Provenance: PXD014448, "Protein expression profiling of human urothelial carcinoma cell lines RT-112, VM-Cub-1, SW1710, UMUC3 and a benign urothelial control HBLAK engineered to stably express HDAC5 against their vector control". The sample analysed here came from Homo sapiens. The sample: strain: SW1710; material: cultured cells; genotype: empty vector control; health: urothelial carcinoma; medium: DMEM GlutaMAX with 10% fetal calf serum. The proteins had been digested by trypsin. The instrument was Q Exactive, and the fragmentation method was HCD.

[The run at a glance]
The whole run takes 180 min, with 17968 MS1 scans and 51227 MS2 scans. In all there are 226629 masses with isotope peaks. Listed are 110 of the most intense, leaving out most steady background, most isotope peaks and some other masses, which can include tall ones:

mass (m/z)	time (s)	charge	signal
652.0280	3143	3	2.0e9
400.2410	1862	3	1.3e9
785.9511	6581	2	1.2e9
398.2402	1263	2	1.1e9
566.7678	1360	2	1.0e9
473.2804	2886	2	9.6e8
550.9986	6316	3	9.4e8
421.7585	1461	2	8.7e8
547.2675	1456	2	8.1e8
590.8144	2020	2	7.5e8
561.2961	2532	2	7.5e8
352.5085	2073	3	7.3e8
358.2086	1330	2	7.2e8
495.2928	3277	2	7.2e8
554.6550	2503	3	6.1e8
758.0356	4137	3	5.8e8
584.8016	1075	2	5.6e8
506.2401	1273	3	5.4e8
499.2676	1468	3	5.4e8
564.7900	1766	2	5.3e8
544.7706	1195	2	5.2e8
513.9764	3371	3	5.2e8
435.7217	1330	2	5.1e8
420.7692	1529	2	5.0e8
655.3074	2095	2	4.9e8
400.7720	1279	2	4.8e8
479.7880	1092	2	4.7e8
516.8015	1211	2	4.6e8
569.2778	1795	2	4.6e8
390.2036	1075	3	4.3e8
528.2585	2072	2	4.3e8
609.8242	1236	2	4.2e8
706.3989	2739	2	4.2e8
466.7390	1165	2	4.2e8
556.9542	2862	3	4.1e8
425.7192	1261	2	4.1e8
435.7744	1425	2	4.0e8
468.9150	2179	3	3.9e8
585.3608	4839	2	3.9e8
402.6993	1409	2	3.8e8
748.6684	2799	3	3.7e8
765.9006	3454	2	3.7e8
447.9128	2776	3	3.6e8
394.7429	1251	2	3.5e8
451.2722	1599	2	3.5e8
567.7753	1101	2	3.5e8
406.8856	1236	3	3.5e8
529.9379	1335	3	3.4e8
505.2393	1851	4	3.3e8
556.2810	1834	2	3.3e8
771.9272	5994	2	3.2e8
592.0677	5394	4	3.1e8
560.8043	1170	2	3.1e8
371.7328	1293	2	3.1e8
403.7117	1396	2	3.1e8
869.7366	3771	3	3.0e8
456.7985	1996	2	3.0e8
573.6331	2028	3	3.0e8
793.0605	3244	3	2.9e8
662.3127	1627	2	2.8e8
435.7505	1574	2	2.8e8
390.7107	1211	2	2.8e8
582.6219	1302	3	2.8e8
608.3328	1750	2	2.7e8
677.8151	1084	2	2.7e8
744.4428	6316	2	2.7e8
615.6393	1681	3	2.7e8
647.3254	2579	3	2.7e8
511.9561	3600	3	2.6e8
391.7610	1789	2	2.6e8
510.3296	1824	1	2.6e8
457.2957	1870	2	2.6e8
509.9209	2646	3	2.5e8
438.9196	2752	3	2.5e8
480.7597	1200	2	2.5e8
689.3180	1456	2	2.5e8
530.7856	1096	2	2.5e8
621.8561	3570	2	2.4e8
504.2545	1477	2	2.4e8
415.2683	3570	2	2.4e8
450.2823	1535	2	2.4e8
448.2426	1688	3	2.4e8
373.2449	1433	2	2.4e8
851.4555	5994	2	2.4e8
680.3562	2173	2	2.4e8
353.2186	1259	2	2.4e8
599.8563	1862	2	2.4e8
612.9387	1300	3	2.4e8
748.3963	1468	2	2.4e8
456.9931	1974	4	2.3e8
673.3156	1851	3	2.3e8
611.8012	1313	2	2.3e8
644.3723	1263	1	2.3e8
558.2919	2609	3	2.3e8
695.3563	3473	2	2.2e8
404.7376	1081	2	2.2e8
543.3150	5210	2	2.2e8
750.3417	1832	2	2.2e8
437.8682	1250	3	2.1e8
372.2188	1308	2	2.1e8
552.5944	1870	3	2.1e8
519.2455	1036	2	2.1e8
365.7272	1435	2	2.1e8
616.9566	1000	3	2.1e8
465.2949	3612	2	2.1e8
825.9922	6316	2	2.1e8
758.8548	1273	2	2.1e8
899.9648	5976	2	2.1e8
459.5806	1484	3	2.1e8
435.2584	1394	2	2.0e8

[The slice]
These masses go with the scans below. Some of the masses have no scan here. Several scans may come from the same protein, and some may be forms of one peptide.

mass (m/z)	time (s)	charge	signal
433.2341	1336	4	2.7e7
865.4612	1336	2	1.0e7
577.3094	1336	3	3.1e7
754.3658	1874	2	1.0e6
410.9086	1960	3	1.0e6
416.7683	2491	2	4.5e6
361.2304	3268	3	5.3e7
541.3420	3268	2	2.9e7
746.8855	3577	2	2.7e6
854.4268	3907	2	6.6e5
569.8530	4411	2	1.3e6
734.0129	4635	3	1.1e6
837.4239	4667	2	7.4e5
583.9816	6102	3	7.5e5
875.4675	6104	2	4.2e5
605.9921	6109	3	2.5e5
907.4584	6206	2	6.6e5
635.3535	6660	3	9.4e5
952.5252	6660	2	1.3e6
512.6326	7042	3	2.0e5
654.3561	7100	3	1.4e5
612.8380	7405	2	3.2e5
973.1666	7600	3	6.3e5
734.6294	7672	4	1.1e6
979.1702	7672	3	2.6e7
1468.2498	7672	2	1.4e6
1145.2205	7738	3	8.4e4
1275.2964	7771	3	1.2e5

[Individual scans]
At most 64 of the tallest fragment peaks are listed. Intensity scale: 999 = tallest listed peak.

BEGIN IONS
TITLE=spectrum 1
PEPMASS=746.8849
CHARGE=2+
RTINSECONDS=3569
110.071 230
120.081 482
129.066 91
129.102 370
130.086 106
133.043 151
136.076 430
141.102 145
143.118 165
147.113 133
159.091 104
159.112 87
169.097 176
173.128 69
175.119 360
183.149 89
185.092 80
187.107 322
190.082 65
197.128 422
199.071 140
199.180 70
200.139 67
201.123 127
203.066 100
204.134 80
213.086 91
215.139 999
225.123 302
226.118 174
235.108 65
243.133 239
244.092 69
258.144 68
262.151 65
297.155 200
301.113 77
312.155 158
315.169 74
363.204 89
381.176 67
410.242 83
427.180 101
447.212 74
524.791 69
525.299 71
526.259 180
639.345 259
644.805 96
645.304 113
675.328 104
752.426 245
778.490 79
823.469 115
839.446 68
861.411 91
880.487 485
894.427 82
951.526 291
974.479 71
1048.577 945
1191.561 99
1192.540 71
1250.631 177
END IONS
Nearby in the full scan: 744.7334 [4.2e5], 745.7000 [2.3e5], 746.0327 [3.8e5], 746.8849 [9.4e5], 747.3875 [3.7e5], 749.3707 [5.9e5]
Explained peaks:
175.119	y1 +R
262.151	y2 +S
363.204	y3 +T
526.259	y4 +Y
639.345	y5 +I
752.426	y6 +I
823.469	y7 +A
880.487	y8 +G
951.526	y9 +A
1048.577	y10 +P
524.791	y10^2
1250.631	y12 +SD
243.133	b2 +EL
225.123	b2-18
312.155	b3-18
427.180	b4-18
215.139	a2
129.066	int. AG
141.102	int. PA-28
169.097	int. PA
173.128	int. LS-28
185.092	int. DP-28
201.123	int. LS
203.066	int. SD
213.086	int. DP
226.118	int. PAG
297.155	int. PAGA
410.242	int. PAGAI
136.076	imm(Y)
Suggested sequence: ELSDPAGAIIYTSR - 99%
Protein: Phosphoribosylformylglycinamidine synthase (PFAS, O15067)

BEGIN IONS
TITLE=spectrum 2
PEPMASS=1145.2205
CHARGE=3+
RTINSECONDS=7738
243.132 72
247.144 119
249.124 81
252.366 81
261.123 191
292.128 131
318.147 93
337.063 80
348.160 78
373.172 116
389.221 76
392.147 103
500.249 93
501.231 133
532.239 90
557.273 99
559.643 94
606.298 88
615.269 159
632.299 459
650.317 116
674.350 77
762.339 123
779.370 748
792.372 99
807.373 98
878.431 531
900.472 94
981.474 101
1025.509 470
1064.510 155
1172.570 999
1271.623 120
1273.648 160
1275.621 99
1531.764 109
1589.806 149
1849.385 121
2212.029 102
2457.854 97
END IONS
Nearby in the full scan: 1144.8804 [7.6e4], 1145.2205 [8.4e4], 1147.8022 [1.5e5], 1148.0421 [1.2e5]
Explained peaks:
632.299	y5
779.370	y6 +F
878.431	y7 +V
1025.509	y8 +F
1172.570	y9 +F
1271.623	y10 +V
1531.764	y12 +PY
292.128	b3 +AGY
1064.510	b10
373.172	y3-17
500.249	y4-18
501.231	y4-17
615.269	y5-17
762.339	y6-17
981.474	y16-18^2
247.144	int. FV
261.123	int. PY
318.147	int. GPY
389.221	int. FVAA
392.147	int. FED
557.273	int. YVFF
Suggested sequence: AGYLSTNTQQFVAAFEDGPYVFFVFNQQDK picked at isotope +2 - 90%
Protein: Plexin-B2 (PLXNB2, O15031)

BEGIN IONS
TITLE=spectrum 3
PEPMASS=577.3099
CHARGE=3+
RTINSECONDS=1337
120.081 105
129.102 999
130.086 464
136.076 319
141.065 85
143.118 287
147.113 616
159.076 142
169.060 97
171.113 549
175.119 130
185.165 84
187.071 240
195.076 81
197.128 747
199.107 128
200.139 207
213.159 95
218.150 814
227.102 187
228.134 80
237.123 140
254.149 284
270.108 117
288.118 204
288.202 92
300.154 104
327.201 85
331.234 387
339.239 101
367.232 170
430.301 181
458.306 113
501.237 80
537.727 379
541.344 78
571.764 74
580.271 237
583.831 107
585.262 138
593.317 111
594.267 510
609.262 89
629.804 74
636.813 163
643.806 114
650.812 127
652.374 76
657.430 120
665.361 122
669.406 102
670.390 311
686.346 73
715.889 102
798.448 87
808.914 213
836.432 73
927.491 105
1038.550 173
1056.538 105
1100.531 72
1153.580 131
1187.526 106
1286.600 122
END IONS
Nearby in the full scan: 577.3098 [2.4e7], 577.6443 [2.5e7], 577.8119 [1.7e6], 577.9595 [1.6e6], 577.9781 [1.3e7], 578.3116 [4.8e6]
Explained peaks:
147.113	y1 +K
218.150	y2 +A
331.234	y3 +I
430.301	y4 +V
657.430	y6 +NI
1038.550	y9 +DHE
583.831	y10^2 +K
665.361	y11^2 +Y
715.889	y12^2 +T
808.914	y14^2 +GE
171.113	b2 +LG
300.154	b3 +E
1187.526	b10
594.267	b10^2
650.812	b11^2 +I
129.102	y1-18
130.086	y1-17
200.139	y2-18
585.262	b10-18^2
143.118	a2
159.076	int. GE-28
169.060	int. GE-18
185.165	int. IV-28
187.071	int. GE
213.159	int. IV
228.134	int. NI
270.108	int. GET-18
288.118	int. GET
327.201	int. NIV
136.076	imm(Y)
Suggested sequence: LGETYKDHENIVIAK - 99%
Protein: Protein disulfide-isomerase (P4HB, P07237)

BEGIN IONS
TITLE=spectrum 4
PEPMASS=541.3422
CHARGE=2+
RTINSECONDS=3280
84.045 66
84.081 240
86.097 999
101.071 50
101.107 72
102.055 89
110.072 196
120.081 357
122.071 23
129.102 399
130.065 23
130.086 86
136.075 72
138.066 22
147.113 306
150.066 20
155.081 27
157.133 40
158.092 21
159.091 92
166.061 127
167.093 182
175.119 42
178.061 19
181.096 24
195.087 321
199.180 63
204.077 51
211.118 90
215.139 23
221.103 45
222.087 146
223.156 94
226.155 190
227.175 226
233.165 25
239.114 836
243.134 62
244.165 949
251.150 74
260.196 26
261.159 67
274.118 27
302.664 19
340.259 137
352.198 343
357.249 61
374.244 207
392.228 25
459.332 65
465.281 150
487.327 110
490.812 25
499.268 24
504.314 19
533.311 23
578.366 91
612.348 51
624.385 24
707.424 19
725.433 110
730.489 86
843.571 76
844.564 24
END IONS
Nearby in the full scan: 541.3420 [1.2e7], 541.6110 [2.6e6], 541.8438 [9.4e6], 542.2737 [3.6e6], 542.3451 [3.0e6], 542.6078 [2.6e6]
Explained peaks:
147.113	y1 +K
244.165	y2 +P
357.249	y3 +L
504.314	y4 +F
730.489	y6 +LL
843.571	y7 +I
490.812	y8^2 +H
239.114	b2 +TH
352.198	b3 +I
465.281	b4 +L
578.366	b5 +L
725.433	b6 +F
129.102	y1-18
130.086	y1-17
226.155	y2-18
221.103	b2-18
707.424	b6-18
211.118	a2
199.180	int. IL-28
223.156	int. HI-28
227.175	int. IL
233.165	int. LF-28
251.150	int. HI
261.159	int. LF
340.259	int. ILL
374.244	int. LLF
487.327	int. ILLF
84.081	imm(K-17)
86.097	imm(L/I)
101.107	imm(K)
110.072	imm(H)
120.081	imm(F)
Suggested sequence: THILLFLPK - 99%
Protein: Protein disulfide-isomerase (P4HB, P07237)

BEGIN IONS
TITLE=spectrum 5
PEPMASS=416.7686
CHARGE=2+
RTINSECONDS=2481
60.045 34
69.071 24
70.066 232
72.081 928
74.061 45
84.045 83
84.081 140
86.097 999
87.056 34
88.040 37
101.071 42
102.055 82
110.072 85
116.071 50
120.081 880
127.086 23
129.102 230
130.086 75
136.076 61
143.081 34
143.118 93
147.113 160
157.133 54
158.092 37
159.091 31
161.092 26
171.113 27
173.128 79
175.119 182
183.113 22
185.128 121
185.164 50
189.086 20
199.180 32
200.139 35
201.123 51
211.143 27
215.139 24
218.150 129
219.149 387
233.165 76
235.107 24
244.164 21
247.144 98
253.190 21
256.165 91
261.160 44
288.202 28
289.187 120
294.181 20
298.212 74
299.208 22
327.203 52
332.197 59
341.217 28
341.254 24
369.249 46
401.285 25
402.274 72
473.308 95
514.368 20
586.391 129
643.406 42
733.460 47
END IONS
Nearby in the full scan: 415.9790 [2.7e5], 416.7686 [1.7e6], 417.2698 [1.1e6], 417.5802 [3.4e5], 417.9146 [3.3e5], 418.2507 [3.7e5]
Explained peaks:
147.113	y1 +K
218.150	y2 +A
289.187	y3 +A
402.274	y4 +L
473.308	y5 +A
586.391	y6 +L
733.460	y7 +F
247.144	b2 +VF
129.102	y1-18
130.086	y1-17
200.139	y2-18
201.123	y2-17
219.149	a2
143.081	int. AA
157.133	int. LA-28
185.128	int. LA
233.165	int. FL-28
256.165	int. ALA
261.160	int. FL
298.212	int. LAL
327.203	int. ALAA
332.197	int. FLA
369.249	int. LALA
72.081	imm(V)
84.081	imm(K-17)
86.097	imm(L/I)
120.081	imm(F)
Suggested sequence: VFLALAAK - 99%
Protein: DNA-dependent protein kinase catalytic subunit (PRKDC, P78527)

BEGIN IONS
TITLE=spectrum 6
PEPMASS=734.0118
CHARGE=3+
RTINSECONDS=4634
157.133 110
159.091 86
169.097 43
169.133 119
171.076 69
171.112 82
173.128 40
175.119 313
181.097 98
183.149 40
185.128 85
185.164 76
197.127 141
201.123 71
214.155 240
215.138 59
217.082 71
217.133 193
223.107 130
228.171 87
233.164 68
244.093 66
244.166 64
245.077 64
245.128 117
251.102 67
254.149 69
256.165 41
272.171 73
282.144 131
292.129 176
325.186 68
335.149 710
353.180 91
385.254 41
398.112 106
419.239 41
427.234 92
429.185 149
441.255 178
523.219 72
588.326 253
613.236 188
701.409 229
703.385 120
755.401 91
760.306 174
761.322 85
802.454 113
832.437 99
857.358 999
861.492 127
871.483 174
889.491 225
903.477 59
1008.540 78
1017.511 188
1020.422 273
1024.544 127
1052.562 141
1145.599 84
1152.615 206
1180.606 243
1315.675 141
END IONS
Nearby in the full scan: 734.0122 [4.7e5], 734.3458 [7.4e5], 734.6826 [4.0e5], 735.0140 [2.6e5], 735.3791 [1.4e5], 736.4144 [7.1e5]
Explained peaks:
175.119	y1 +R
335.149	y2 +C[Carbamidomethyl]
613.236	y4 +YD
760.306	y5 +F
857.358	y6 +P
429.185	y6^2
1020.422	y7 +Y
441.255	b4
588.326	b5 +F
701.409	b6 +L
802.454	b7 +T
889.491	b8 +S
1052.562	b9 +Y
1180.606	b10 +Q
217.082	y3-17^2
871.483	b8-18
861.492	a8
1152.615	a10
197.127	int. LT-18
215.138	int. LT
217.133	int. PF-28
223.107	int. SY-28
245.128	int. PF
251.102	int. SY
292.129	int. YQ
523.219	int. PFYD
Suggested sequence: RGNIFLTSYQYPFYDC[Carbamidomethyl]R - 99%
Protein: Plexin-B2 (PLXNB2, O15031)

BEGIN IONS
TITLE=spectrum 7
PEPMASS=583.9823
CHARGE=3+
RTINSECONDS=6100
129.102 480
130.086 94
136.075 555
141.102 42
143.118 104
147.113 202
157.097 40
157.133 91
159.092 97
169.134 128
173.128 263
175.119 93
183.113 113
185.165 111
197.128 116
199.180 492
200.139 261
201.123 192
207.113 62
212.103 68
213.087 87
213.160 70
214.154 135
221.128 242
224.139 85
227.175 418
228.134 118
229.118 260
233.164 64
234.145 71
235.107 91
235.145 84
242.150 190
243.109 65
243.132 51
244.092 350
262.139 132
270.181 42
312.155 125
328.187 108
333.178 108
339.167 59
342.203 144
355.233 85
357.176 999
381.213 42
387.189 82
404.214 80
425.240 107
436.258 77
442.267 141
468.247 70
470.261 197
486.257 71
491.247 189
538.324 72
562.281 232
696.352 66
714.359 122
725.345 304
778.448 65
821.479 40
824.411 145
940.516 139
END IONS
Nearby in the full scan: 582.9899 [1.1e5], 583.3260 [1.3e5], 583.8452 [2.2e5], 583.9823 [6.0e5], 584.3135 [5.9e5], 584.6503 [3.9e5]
Explained peaks:
147.113	y1 +K
262.139	y2 +D
333.178	y3 +A
404.214	y4 +A
491.247	y5 +S
562.281	y6 +A
725.345	y7 +Y
824.411	y8 +V
201.123	b2 +VT
387.189	b4 +EG
486.257	b5 +V
714.359	b7 +LD
129.102	y1-18
130.086	y1-17
183.113	b2-18
312.155	b3-18
468.247	b5-18
696.352	b7-18
173.128	a2
270.181	int. GVL
328.187	int. VLD
136.075	imm(Y)
Suggested sequence: VTEGVLDVIVYASAADK - 99%
Protein: RNA-binding protein 47 (RBM47, A0AV96)

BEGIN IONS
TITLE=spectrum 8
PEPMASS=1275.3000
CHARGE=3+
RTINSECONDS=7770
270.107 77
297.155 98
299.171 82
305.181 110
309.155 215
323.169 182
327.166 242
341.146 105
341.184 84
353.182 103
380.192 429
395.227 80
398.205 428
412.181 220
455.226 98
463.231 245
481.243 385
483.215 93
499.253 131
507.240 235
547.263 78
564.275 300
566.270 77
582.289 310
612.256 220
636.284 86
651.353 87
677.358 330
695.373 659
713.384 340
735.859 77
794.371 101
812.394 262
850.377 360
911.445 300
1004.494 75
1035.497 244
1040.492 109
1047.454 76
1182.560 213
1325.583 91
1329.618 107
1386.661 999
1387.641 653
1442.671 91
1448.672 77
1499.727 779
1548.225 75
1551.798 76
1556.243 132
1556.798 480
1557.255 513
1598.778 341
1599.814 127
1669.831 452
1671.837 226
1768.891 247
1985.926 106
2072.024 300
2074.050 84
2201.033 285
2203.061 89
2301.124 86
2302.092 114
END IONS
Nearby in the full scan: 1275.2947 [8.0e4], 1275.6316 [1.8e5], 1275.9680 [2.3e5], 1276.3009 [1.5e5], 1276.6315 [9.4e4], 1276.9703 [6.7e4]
Explained peaks:
305.181	y3 +SAK
507.240	y5 +SD
636.284	y6 +E
850.377	y8 +DV
1035.497	y9 +K[Carbamidomethyl]
1182.560	y10 +F
1329.618	y11 +F
1386.661	y12 +G
1499.727	y13 +I
1598.778	y14 +V
1669.831	y15 +A
1768.891	y16 +V
2072.024	y19 +SSE
2201.033	y20 +E
1556.243	y30^2
327.166	b4
398.205	b5 +A
499.253	b6 +T
713.384	b8 +TL
309.155	b4-18
380.192	b5-18
481.243	b6-18
582.289	b7-18
695.373	b8-18
299.171	a4
270.107	int. PDG
297.155	int. GPAA
341.146	int. PDGA
341.184	int. PAAT
412.181	int. PDGAA
Suggested sequence: TGPAATTLPDGAAAESLVESSEVAVIGFFK[Carbamidomethyl]DVESDSAK - 40%
Protein: Protein disulfide-isomerase (P4HB, P07237), if the peptide is right

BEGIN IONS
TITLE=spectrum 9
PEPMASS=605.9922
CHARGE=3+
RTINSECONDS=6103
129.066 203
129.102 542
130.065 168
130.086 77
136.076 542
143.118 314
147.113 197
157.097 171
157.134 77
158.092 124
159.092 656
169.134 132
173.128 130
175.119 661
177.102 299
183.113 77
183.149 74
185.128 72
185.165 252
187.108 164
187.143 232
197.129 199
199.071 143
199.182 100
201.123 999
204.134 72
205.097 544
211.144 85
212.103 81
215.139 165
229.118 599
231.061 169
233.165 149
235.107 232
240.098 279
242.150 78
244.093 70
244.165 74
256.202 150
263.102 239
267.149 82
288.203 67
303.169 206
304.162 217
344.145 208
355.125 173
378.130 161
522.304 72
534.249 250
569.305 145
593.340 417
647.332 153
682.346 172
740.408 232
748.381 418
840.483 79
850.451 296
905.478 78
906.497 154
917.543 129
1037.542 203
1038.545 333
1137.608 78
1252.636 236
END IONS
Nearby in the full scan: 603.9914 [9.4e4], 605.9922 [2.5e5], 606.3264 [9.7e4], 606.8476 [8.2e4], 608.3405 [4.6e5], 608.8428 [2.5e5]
Explained peaks:
175.119	y1 +R
304.162	y2 +E
534.249	y4 +TE
647.332	y5 +L
748.381	y6 +T
242.150	b2 +QL
158.092	y1-17
593.340	b5-18
159.092	imm(W)
Suggested sequence: QLQQLSAWLTLTEER - 90%
Protein: Utrophin (UTRN, P46939)

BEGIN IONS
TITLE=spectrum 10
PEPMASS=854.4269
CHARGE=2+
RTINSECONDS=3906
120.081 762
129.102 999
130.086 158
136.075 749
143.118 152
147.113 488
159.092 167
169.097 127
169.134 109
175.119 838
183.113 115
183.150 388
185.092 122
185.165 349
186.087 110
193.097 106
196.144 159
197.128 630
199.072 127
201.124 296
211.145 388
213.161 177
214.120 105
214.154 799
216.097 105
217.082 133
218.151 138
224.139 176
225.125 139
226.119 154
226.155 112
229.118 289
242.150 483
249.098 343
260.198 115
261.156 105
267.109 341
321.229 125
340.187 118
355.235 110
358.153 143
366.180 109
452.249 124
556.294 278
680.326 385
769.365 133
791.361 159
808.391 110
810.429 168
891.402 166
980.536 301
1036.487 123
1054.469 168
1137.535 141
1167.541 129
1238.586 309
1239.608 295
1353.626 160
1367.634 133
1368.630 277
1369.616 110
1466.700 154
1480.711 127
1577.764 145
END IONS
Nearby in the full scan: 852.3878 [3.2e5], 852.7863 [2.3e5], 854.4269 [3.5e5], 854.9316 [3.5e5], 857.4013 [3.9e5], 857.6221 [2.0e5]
Explained peaks:
147.113	y1 +K
218.151	y2 +A
680.326	y6
808.391	y7 +Q
1036.487	y9 +DI
1137.535	y10 +T
1238.586	y11 +T
1353.626	y12 +D
1466.700	y13 +L
242.150	b2 +QL
355.235	b3 +L
129.102	y1-18
130.086	y1-17
201.124	y2-17
791.361	y7-17
224.139	b2-18
225.125	b2-17
452.249	b4-18
769.365	b7-18
214.154	a2
120.081	imm(F)
Suggested sequence: QLLDTTDIQGEEFAK - 99%
Protein: Receptor-interacting serine/threonine-protein kinase 2 (RIPK2, O43353)

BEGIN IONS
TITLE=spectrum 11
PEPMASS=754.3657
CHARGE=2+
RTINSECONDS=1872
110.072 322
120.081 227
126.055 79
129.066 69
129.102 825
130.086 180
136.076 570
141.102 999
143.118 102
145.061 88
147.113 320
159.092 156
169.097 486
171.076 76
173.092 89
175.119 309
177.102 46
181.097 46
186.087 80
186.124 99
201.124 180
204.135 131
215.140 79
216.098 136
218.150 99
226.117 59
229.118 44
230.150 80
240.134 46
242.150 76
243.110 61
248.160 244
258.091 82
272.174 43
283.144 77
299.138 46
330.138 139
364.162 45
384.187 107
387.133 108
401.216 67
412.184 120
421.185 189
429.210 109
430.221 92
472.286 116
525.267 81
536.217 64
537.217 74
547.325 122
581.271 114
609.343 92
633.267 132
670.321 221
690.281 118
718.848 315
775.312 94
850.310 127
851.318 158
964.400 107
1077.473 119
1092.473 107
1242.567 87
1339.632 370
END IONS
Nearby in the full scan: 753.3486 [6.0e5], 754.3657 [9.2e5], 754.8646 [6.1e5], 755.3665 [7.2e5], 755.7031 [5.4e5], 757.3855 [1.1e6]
Explained peaks:
147.113	y1 +K
248.160	y2 +T
547.325	y4 +WL
1339.632	y10
670.321	y10^2
718.848	y11^2 +P
169.097	b2 +AP
129.102	y1-18
130.086	y1-17
230.150	y2-18
537.217	b5-18
141.102	a2
215.140	int. LT
258.091	int. PC[Carbamidomethyl]
387.133	int. PC[Carbamidomethyl]E
401.216	int. WLT
136.076	imm(Y)
159.092	imm(W)
Suggested sequence: APPC[Carbamidomethyl]EYKDWLTK - 99%
Protein: DNA-dependent protein kinase catalytic subunit (PRKDC, P78527)

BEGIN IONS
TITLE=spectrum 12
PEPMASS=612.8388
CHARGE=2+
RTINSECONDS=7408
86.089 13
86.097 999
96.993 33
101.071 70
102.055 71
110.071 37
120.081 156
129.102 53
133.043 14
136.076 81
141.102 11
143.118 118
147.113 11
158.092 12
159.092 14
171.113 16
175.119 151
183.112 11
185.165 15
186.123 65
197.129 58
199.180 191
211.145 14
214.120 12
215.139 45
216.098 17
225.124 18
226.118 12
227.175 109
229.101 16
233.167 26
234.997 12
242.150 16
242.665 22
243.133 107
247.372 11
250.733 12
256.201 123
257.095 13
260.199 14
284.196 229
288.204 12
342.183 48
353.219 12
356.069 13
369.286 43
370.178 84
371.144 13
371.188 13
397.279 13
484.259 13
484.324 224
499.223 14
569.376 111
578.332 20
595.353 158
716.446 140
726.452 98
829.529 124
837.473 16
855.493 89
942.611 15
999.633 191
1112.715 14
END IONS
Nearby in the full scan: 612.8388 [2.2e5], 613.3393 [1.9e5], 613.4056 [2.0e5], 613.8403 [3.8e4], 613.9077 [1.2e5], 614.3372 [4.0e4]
Explained peaks:
175.119	y1 +R
288.204	y2 +L
484.324	y4 +PV
726.452	y6 +LE
855.493	y7 +E
257.095	b2 +C[Pyro-carbamidomethyl]L
370.178	b3 +I
499.223	b4 +E
158.092	y1-17
595.353	y5-18
229.101	a2
342.183	a3
197.129	int. PV
199.180	int. LI-28
215.139	int. IE-28
225.124	int. IE-18
227.175	int. LI
243.133	int. IE
86.097	imm(L/I)
102.055	imm(E)
Suggested sequence: C[Pyro-carbamidomethyl]LIELEPVLR - 75%
Protein: Receptor-interacting serine/threonine-protein kinase 2 (RIPK2, O43353), if the peptide is right

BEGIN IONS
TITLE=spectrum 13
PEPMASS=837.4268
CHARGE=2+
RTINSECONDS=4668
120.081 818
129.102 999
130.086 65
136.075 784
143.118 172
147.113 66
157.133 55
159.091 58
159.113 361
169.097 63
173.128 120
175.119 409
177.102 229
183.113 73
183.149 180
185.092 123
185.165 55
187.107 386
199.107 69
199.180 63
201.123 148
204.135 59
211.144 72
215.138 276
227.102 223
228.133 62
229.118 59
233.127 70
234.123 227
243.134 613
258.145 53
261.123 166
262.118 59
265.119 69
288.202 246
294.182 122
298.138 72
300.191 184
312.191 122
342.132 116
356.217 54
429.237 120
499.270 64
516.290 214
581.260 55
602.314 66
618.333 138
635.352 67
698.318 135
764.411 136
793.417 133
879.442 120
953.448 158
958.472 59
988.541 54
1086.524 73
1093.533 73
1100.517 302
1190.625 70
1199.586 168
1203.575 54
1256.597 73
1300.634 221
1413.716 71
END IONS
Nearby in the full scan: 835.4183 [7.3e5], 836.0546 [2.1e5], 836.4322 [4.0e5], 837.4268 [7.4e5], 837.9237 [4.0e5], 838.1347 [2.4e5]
Explained peaks:
175.119	y1 +R
635.352	y5
793.417	y7 +SA
953.448	y8 +C[Carbamidomethyl]
1100.517	y9 +F
1199.586	y10 +V
1300.634	y11 +T
1413.716	y12 +I
261.123	b2 +YP
233.127	a2
294.182	int. PIT-18
312.191	int. PIT
120.081	imm(F)
136.075	imm(Y)
Suggested sequence: YPITVFC[Carbamidomethyl]SAPTVYR - 90%
Protein: Acyl-coenzyme A synthetase ACSM3, mitochondrial (ACSM3, Q53FZ2)

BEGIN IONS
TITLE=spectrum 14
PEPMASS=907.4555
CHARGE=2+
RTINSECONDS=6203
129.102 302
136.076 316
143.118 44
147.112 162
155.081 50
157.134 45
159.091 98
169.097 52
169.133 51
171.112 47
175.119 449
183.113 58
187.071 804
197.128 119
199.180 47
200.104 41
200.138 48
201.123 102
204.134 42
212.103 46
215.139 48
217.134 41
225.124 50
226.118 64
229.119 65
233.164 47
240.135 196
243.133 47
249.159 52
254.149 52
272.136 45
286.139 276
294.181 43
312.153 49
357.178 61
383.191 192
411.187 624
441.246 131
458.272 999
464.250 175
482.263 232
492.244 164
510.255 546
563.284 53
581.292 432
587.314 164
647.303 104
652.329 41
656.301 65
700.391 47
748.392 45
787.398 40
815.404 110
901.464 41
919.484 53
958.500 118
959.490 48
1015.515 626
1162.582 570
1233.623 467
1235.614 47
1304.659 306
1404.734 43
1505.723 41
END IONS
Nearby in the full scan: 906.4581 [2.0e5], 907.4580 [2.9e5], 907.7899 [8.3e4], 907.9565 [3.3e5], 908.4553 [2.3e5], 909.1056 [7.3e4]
Explained peaks:
175.119	y1 +R
458.272	y4 +PSV
587.314	y5 +E
700.391	y6 +I
901.464	y8 +SN
958.500	y9 +G
1015.515	y10 +G
1162.582	y11 +F
1233.623	y12 +A
1304.659	y13 +A
225.124	b2 +[Gln->pyro-Glu]-QL
411.187	b4 +GE
510.255	b5 +V
581.292	b6 +A
652.329	b7 +A
441.246	y4-17
492.244	b5-18
563.284	b6-18
197.128	a2
254.149	a3
383.191	a4
482.263	a5
143.118	int. LG-28
171.112	int. LG
187.071	int. GE
201.123	int. EV-28
215.139	int. IE-28
229.119	int. EV
243.133	int. IE
286.139	int. GEV
357.178	int. NIE
Suggested sequence: [Gln->pyro-Glu]-QLGEVAAFGGSNIEPSVR - 99%
Protein: Utrophin (UTRN, P46939)

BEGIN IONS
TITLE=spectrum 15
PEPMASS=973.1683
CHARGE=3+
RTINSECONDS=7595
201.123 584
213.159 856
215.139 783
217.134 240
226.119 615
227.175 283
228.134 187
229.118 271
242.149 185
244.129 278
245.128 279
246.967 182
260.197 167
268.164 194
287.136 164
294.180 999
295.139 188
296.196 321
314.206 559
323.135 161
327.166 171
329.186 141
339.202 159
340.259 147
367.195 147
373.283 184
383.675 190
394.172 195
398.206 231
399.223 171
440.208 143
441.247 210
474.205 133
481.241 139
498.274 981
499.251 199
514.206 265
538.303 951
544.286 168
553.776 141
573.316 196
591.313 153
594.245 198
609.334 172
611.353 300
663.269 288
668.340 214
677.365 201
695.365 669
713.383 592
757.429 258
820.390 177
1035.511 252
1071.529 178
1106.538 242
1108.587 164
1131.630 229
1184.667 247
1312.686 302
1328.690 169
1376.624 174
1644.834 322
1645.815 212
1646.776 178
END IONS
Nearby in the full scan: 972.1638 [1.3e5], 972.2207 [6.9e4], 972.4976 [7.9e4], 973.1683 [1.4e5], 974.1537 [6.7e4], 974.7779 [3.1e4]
Explained peaks:
294.180	y2 +FK
441.247	y3 +F
498.274	y4 +G
611.353	y5 +I
1312.686	y12
327.166	b4
398.206	b5 +A
499.251	b6 +T
713.383	b8 +TL
1035.511	b12
1106.538	b13 +A
481.241	b6-18
695.365	b8-18
228.134	a3
226.119	int. GPA
244.129	int. AAT
323.135	int. PD[Dehydrated]GA
394.172	int. PD[Dehydrated]GAA
399.223	int. EVAV
Suggested sequence: TGPAATTLPD[Dehydrated]GAAAESLVESSEVAVIGFFK - 30% / TGPAATT[Dehydrated]LPDGAAAESLVESSEVAVIGFFK - 10%
The peaks do not settle the modification site.
Protein: Protein disulfide-isomerase (P4HB, P07237), if the peptide is right

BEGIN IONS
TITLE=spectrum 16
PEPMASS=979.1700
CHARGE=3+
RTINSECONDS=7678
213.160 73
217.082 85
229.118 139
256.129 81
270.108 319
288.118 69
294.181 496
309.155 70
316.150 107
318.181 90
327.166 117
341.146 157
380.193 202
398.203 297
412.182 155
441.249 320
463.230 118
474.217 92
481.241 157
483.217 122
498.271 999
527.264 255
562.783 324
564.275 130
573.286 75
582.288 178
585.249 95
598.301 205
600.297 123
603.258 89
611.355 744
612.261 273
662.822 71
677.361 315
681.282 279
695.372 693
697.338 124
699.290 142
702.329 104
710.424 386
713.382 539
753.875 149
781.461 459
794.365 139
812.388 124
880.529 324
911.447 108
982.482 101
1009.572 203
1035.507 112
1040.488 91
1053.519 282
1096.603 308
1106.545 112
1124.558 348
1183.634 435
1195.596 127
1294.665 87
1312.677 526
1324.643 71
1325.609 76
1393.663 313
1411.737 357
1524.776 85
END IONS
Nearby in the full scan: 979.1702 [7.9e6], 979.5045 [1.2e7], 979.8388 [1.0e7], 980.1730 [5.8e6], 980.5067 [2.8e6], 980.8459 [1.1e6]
Explained peaks:
294.181	y2 +FK
441.249	y3 +F
498.271	y4 +G
611.355	y5 +I
710.424	y6 +V
781.461	y7 +A
880.529	y8 +V
1009.572	y9 +E
1096.603	y10 +S
1183.634	y11 +S
1312.677	y12 +E
1411.737	y13 +V
256.129	b3 +TGP
327.166	b4 +A
398.203	b5 +A
600.297	b7 +TT
713.382	b8 +L
982.482	b11 +PDG
1053.519	b12 +A
1124.558	b13 +A
1195.596	b14 +A
1324.643	b15 +E
1294.665	y12-18
309.155	b4-18
380.193	b5-18
481.241	b6-18
582.288	b7-18
695.372	b8-18
1035.507	b12-18
1106.545	b13-18
1393.663	b16-18
213.160	int. LV
217.082	int. ES
229.118	int. VE
270.108	int. PDG
288.118	int. AES
316.150	int. VES
318.181	int. IGF
341.146	int. PDGA
412.182	int. PDGAA
483.217	int. PDGAAA
Suggested sequence: TGPAATTLPDGAAAESLVESSEVAVIGFFK - 99%
Protein: Protein disulfide-isomerase (P4HB, P07237)

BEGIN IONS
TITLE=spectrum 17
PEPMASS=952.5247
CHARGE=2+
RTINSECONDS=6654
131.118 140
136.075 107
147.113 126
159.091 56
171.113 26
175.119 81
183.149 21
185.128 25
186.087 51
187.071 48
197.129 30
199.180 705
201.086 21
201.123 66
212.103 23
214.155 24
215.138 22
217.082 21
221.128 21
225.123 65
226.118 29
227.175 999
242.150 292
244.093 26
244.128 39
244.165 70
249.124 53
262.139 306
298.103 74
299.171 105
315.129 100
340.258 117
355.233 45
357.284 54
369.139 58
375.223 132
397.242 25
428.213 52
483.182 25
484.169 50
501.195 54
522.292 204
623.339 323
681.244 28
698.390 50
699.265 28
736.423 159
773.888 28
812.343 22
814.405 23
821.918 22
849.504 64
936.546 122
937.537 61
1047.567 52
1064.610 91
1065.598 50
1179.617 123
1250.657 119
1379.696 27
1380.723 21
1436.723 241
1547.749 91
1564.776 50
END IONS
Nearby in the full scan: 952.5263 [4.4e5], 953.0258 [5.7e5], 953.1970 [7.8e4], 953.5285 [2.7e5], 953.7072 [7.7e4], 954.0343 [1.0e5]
Explained peaks:
147.113	y1 +K
262.139	y2 +D
375.223	y3 +I
522.292	y4 +F
623.339	y5 +T
736.423	y6 +L
849.504	y7 +L
936.546	y8 +S
1064.610	y9 +Q
1179.617	y10 +D
1250.657	y11 +A
1379.696	y12 +E
1436.723	y13 +G
1564.776	y14 +Q
227.175	b2 +LL
340.258	b3 +L
244.128	y2-18
1047.567	y9-17
1547.749	y14-17
773.888	y14-18^2
199.180	a2
186.087	int. QG
187.071	int. GE
197.129	int. LT-18
201.086	int. EA
201.123	int. SL
214.155	int. LQ-28
215.138	int. LT
221.128	int. TF-28
242.150	int. LQ
244.093	int. DQ
249.124	int. TF
299.171	int. LQG
315.129	int. QGE
355.233	int. LLQ
428.213	int. LQGE
Suggested sequence: LLLQGEADQSLLTFIDK - 99%
Protein: DNA-dependent protein kinase catalytic subunit (PRKDC, P78527)

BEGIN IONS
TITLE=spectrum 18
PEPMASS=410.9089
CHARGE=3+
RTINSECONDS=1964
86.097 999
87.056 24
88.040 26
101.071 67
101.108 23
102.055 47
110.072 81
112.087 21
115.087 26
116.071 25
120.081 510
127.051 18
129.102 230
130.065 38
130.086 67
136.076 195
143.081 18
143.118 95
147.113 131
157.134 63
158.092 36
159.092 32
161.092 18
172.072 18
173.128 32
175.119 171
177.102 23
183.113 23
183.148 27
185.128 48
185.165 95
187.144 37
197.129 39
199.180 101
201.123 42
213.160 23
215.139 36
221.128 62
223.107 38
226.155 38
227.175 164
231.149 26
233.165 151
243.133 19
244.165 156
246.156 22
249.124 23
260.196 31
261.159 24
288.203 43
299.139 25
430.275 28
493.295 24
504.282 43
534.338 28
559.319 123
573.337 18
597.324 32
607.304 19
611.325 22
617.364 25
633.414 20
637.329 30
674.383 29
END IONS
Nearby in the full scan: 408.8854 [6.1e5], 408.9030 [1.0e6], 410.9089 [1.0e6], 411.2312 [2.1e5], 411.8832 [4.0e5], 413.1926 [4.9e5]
Explained peaks:
147.113	y1 +K
244.165	y2 +P
504.282	b4
617.364	b5 +I
129.102	y1-18
130.086	y1-17
226.155	y2-18
597.324	y5-17
101.108	a1
215.139	int. EL-28
233.165	int. FI-28
243.133	int. EL
261.159	int. FI
86.097	imm(L/I)
101.071	imm(Q)
102.055	imm(E)
120.081	imm(F)
Suggested sequence: KVEFIQELPK - 90%
Protein: Acyl-coenzyme A synthetase ACSM3, mitochondrial (ACSM3, Q53FZ2)

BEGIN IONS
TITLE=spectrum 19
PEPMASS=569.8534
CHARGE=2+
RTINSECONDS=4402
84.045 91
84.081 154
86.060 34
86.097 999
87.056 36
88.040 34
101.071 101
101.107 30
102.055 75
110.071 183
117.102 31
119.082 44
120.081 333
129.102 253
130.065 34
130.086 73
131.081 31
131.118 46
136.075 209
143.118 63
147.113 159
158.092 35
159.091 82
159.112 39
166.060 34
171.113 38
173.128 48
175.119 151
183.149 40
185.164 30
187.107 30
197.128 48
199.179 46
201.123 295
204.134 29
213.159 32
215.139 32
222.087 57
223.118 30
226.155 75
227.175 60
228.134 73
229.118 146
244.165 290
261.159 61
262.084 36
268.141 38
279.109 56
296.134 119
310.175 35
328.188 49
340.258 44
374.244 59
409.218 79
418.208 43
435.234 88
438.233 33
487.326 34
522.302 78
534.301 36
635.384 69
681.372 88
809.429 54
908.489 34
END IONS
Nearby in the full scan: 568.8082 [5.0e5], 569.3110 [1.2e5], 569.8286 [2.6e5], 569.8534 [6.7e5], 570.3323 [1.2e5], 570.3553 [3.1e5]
Explained peaks:
147.113	y1 +K
244.165	y2 +P
296.134	b2 +[Carbamidomethyl]-TH
409.218	b3 +I
522.302	b4 +L
635.384	b5 +L
129.102	y1-18
130.086	y1-17
226.155	y2-18
131.081	a1
268.141	a2
199.179	int. IL-28
227.175	int. IL
261.159	int. LF
340.258	int. ILL
374.244	int. LLF
487.326	int. ILLF
84.081	imm(K-17)
86.097	imm(L/I)
101.107	imm(K)
110.071	imm(H)
120.081	imm(F)
Suggested sequence: [Carbamidomethyl]-THILLFLPK - 45% / TH[Carbamidomethyl]ILLFLPK - 30%
The peaks do not settle the modification site.
Protein: Protein disulfide-isomerase (P4HB, P07237), if the peptide is right

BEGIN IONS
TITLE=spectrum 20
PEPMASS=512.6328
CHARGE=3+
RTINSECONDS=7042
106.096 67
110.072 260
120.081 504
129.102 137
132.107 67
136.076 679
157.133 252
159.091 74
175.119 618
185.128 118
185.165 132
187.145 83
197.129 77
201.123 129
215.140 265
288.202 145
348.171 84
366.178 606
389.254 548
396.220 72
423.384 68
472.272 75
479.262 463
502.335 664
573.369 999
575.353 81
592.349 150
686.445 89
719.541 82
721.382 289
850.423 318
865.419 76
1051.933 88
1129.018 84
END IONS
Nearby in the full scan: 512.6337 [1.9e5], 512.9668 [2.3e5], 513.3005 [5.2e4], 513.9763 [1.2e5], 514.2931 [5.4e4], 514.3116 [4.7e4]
Explained peaks:
175.119	y1 +R
288.202	y2 +L
389.254	y3 +T
502.335	y4 +L
573.369	y5 +A
686.445	y6 +I
366.178	b3 +DLH
479.262	b4 +L
592.349	b5 +L
721.382	b6 +E
850.423	b7 +E
348.171	b3-18
201.123	a2
157.133	int. IA-28
185.128	int. IA
187.145	int. LT-28
197.129	int. LT-18
215.140	int. LT
110.072	imm(H)
Suggested sequence: DLHLLEEIALTLR - 99%
Protein: Utrophin (UTRN, P46939)

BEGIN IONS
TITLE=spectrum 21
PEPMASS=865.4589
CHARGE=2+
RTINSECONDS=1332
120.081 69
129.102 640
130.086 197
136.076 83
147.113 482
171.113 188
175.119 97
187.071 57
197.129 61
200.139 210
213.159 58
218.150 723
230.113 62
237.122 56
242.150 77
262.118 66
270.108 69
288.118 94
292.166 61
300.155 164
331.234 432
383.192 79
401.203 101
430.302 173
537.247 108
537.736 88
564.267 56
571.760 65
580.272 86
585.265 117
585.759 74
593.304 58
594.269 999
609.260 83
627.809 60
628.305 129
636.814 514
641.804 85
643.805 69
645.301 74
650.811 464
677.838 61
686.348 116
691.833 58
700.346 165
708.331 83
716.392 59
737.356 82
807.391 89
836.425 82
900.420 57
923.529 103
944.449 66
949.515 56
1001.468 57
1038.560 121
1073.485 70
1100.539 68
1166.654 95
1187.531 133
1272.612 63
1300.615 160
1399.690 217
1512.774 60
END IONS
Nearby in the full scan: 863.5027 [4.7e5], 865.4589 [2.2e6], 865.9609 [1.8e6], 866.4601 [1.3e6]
The same neutral mass as scan 3, at another charge and at about the same time. Recurring here: that scan's b10, b10^2, b11^2, y1, y2, y3, y4 and y9.
Explained peaks:
147.113	y1 +K
218.150	y2 +A
331.234	y3 +I
430.302	y4 +V
923.529	y8
1038.560	y9 +D
1166.654	y10 +K
171.113	b2 +LG
300.155	b3 +E
401.203	b4 +T
564.267	b5 +Y
807.391	b7 +KD
944.449	b8 +H
1073.485	b9 +E
537.247	b9^2
1187.531	b10 +N
594.269	b10^2
1300.615	b11 +I
650.811	b11^2
1399.690	b12 +V
700.346	b12^2
1512.774	b13 +I
129.102	y1-18
130.086	y1-17
200.139	y2-18
383.192	b4-18
585.265	b10-18^2
585.759	b10-17^2
641.804	b11-18^2
691.833	b12-17^2
187.071	int. GE
213.159	int. IV
270.108	int. GET-18
288.118	int. GET
292.166	int. YK
136.076	imm(Y)
Suggested sequence: LGETYKDHENIVIAK - 99%
Protein: Protein disulfide-isomerase (P4HB, P07237)

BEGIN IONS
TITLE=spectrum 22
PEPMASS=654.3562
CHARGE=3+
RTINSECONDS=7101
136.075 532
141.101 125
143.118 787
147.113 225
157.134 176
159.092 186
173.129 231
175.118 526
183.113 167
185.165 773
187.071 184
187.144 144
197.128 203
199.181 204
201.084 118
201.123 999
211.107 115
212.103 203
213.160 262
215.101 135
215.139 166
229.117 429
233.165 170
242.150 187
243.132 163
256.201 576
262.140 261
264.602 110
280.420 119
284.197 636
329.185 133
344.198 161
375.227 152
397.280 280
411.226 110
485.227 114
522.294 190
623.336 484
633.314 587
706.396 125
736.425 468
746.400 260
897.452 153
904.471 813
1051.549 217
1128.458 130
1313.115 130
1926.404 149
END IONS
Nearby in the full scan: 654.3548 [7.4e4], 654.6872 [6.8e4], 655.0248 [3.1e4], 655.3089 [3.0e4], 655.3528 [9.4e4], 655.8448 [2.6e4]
Compared with scan 17, this peptide measures about 57.01 Da heavier. Shared peaks include scan 17's y1, y2, y3, y4, y5 and y6. Shifted by that mass: scan 17's b3 to 397.280.
Explained peaks:
147.113	y1 +K
262.140	y2 +D
375.227	y3 +I
522.294	y4 +F
623.336	y5 +T
736.425	y6 +L
284.197	b2 +[Carbamidomethyl]-LL
397.280	b3 +L
143.118	a1
256.201	a2
Suggested sequence: [Carbamidomethyl]-LLLQGEADQSLLTFIDK - 70%
Protein: DNA-dependent protein kinase catalytic subunit (PRKDC, P78527), if the peptide is right

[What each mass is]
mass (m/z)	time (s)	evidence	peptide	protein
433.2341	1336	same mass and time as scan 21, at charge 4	LGETYKDHENIVIAK	P4HB
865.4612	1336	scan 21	LGETYKDHENIVIAK	P4HB
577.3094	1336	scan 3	LGETYKDHENIVIAK	P4HB
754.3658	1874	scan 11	APPC[Carbamidomethyl]EYKDWLTK	PRKDC
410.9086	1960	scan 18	KVEFIQELPK	ACSM3
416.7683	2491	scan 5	VFLALAAK	PRKDC
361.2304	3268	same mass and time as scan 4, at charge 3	THILLFLPK	P4HB
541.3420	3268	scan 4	THILLFLPK	P4HB
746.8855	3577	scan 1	ELSDPAGAIIYTSR	PFAS
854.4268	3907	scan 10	QLLDTTDIQGEEFAK	RIPK2
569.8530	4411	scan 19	[Carbamidomethyl]-THILLFLPK (only a guess)	P4HB, if the peptide is right
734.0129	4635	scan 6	RGNIFLTSYQYPFYDC[Carbamidomethyl]R	PLXNB2
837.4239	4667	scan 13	YPITVFC[Carbamidomethyl]SAPTVYR	ACSM3
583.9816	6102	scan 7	VTEGVLDVIVYASAADK	RBM47
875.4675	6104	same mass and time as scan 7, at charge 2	VTEGVLDVIVYASAADK	RBM47
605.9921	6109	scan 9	QLQQLSAWLTLTEER	UTRN
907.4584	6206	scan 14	[Gln->pyro-Glu]-QLGEVAAFGGSNIEPSVR	UTRN
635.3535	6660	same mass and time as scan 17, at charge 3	LLLQGEADQSLLTFIDK	PRKDC
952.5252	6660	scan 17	LLLQGEADQSLLTFIDK	PRKDC
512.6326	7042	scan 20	DLHLLEEIALTLR	UTRN
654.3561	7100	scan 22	[Carbamidomethyl]-LLLQGEADQSLLTFIDK (uncertain)	PRKDC, if the peptide is right
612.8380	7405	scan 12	C[Pyro-carbamidomethyl]LIELEPVLR (uncertain)	RIPK2, if the peptide is right
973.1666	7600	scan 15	TGPAATTLPD[Dehydrated]GAAAESLVESSEVAVIGFFK (only a guess)	P4HB, if the peptide is right
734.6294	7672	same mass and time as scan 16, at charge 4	TGPAATTLPDGAAAESLVESSEVAVIGFFK	P4HB
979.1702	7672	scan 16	TGPAATTLPDGAAAESLVESSEVAVIGFFK	P4HB
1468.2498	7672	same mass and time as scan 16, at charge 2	TGPAATTLPDGAAAESLVESSEVAVIGFFK	P4HB
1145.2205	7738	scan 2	AGYLSTNTQQFVAAFEDGPYVFFVFNQQDK picked at isotope +2	PLXNB2
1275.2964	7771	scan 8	TGPAATTLPDGAAAESLVESSEVAVIGFFK[Carbamidomethyl]DVESDSAK (only a guess)	P4HB, if the peptide is right

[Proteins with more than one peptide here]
- Scans 2 and 6: 2 peptides of Plexin-B2 (PLXNB2, O15031). These scans cover residues 208-237 and 600-616 of its 1838 residues.
- Scans 3, 4, 16 and 21: 3 peptides of Protein disulfide-isomerase (P4HB, P07237). These scans cover residues 133-162, 255-263 and 410-424 of its 508 residues. Scans 8, 15 and 19 may belong here too.
- Scans 5, 11 and 17: 3 peptides of DNA-dependent protein kinase catalytic subunit (PRKDC, P78527). These scans cover residues 464-471, 3051-3067 and 3834-3845 of its 4128 residues. Scan 22 may belong here too.
- Scans 9, 14 and 20: 3 peptides of Utrophin (UTRN, P46939). These scans cover residues 426-440, 1007-1019 and 3004-3021 of its 3433 residues.
- Scans 13 and 18: 2 peptides of Acyl-coenzyme A synthetase ACSM3, mitochondrial (ACSM3, Q53FZ2). These scans cover residues 318-331 and 558-567 of its 586 residues.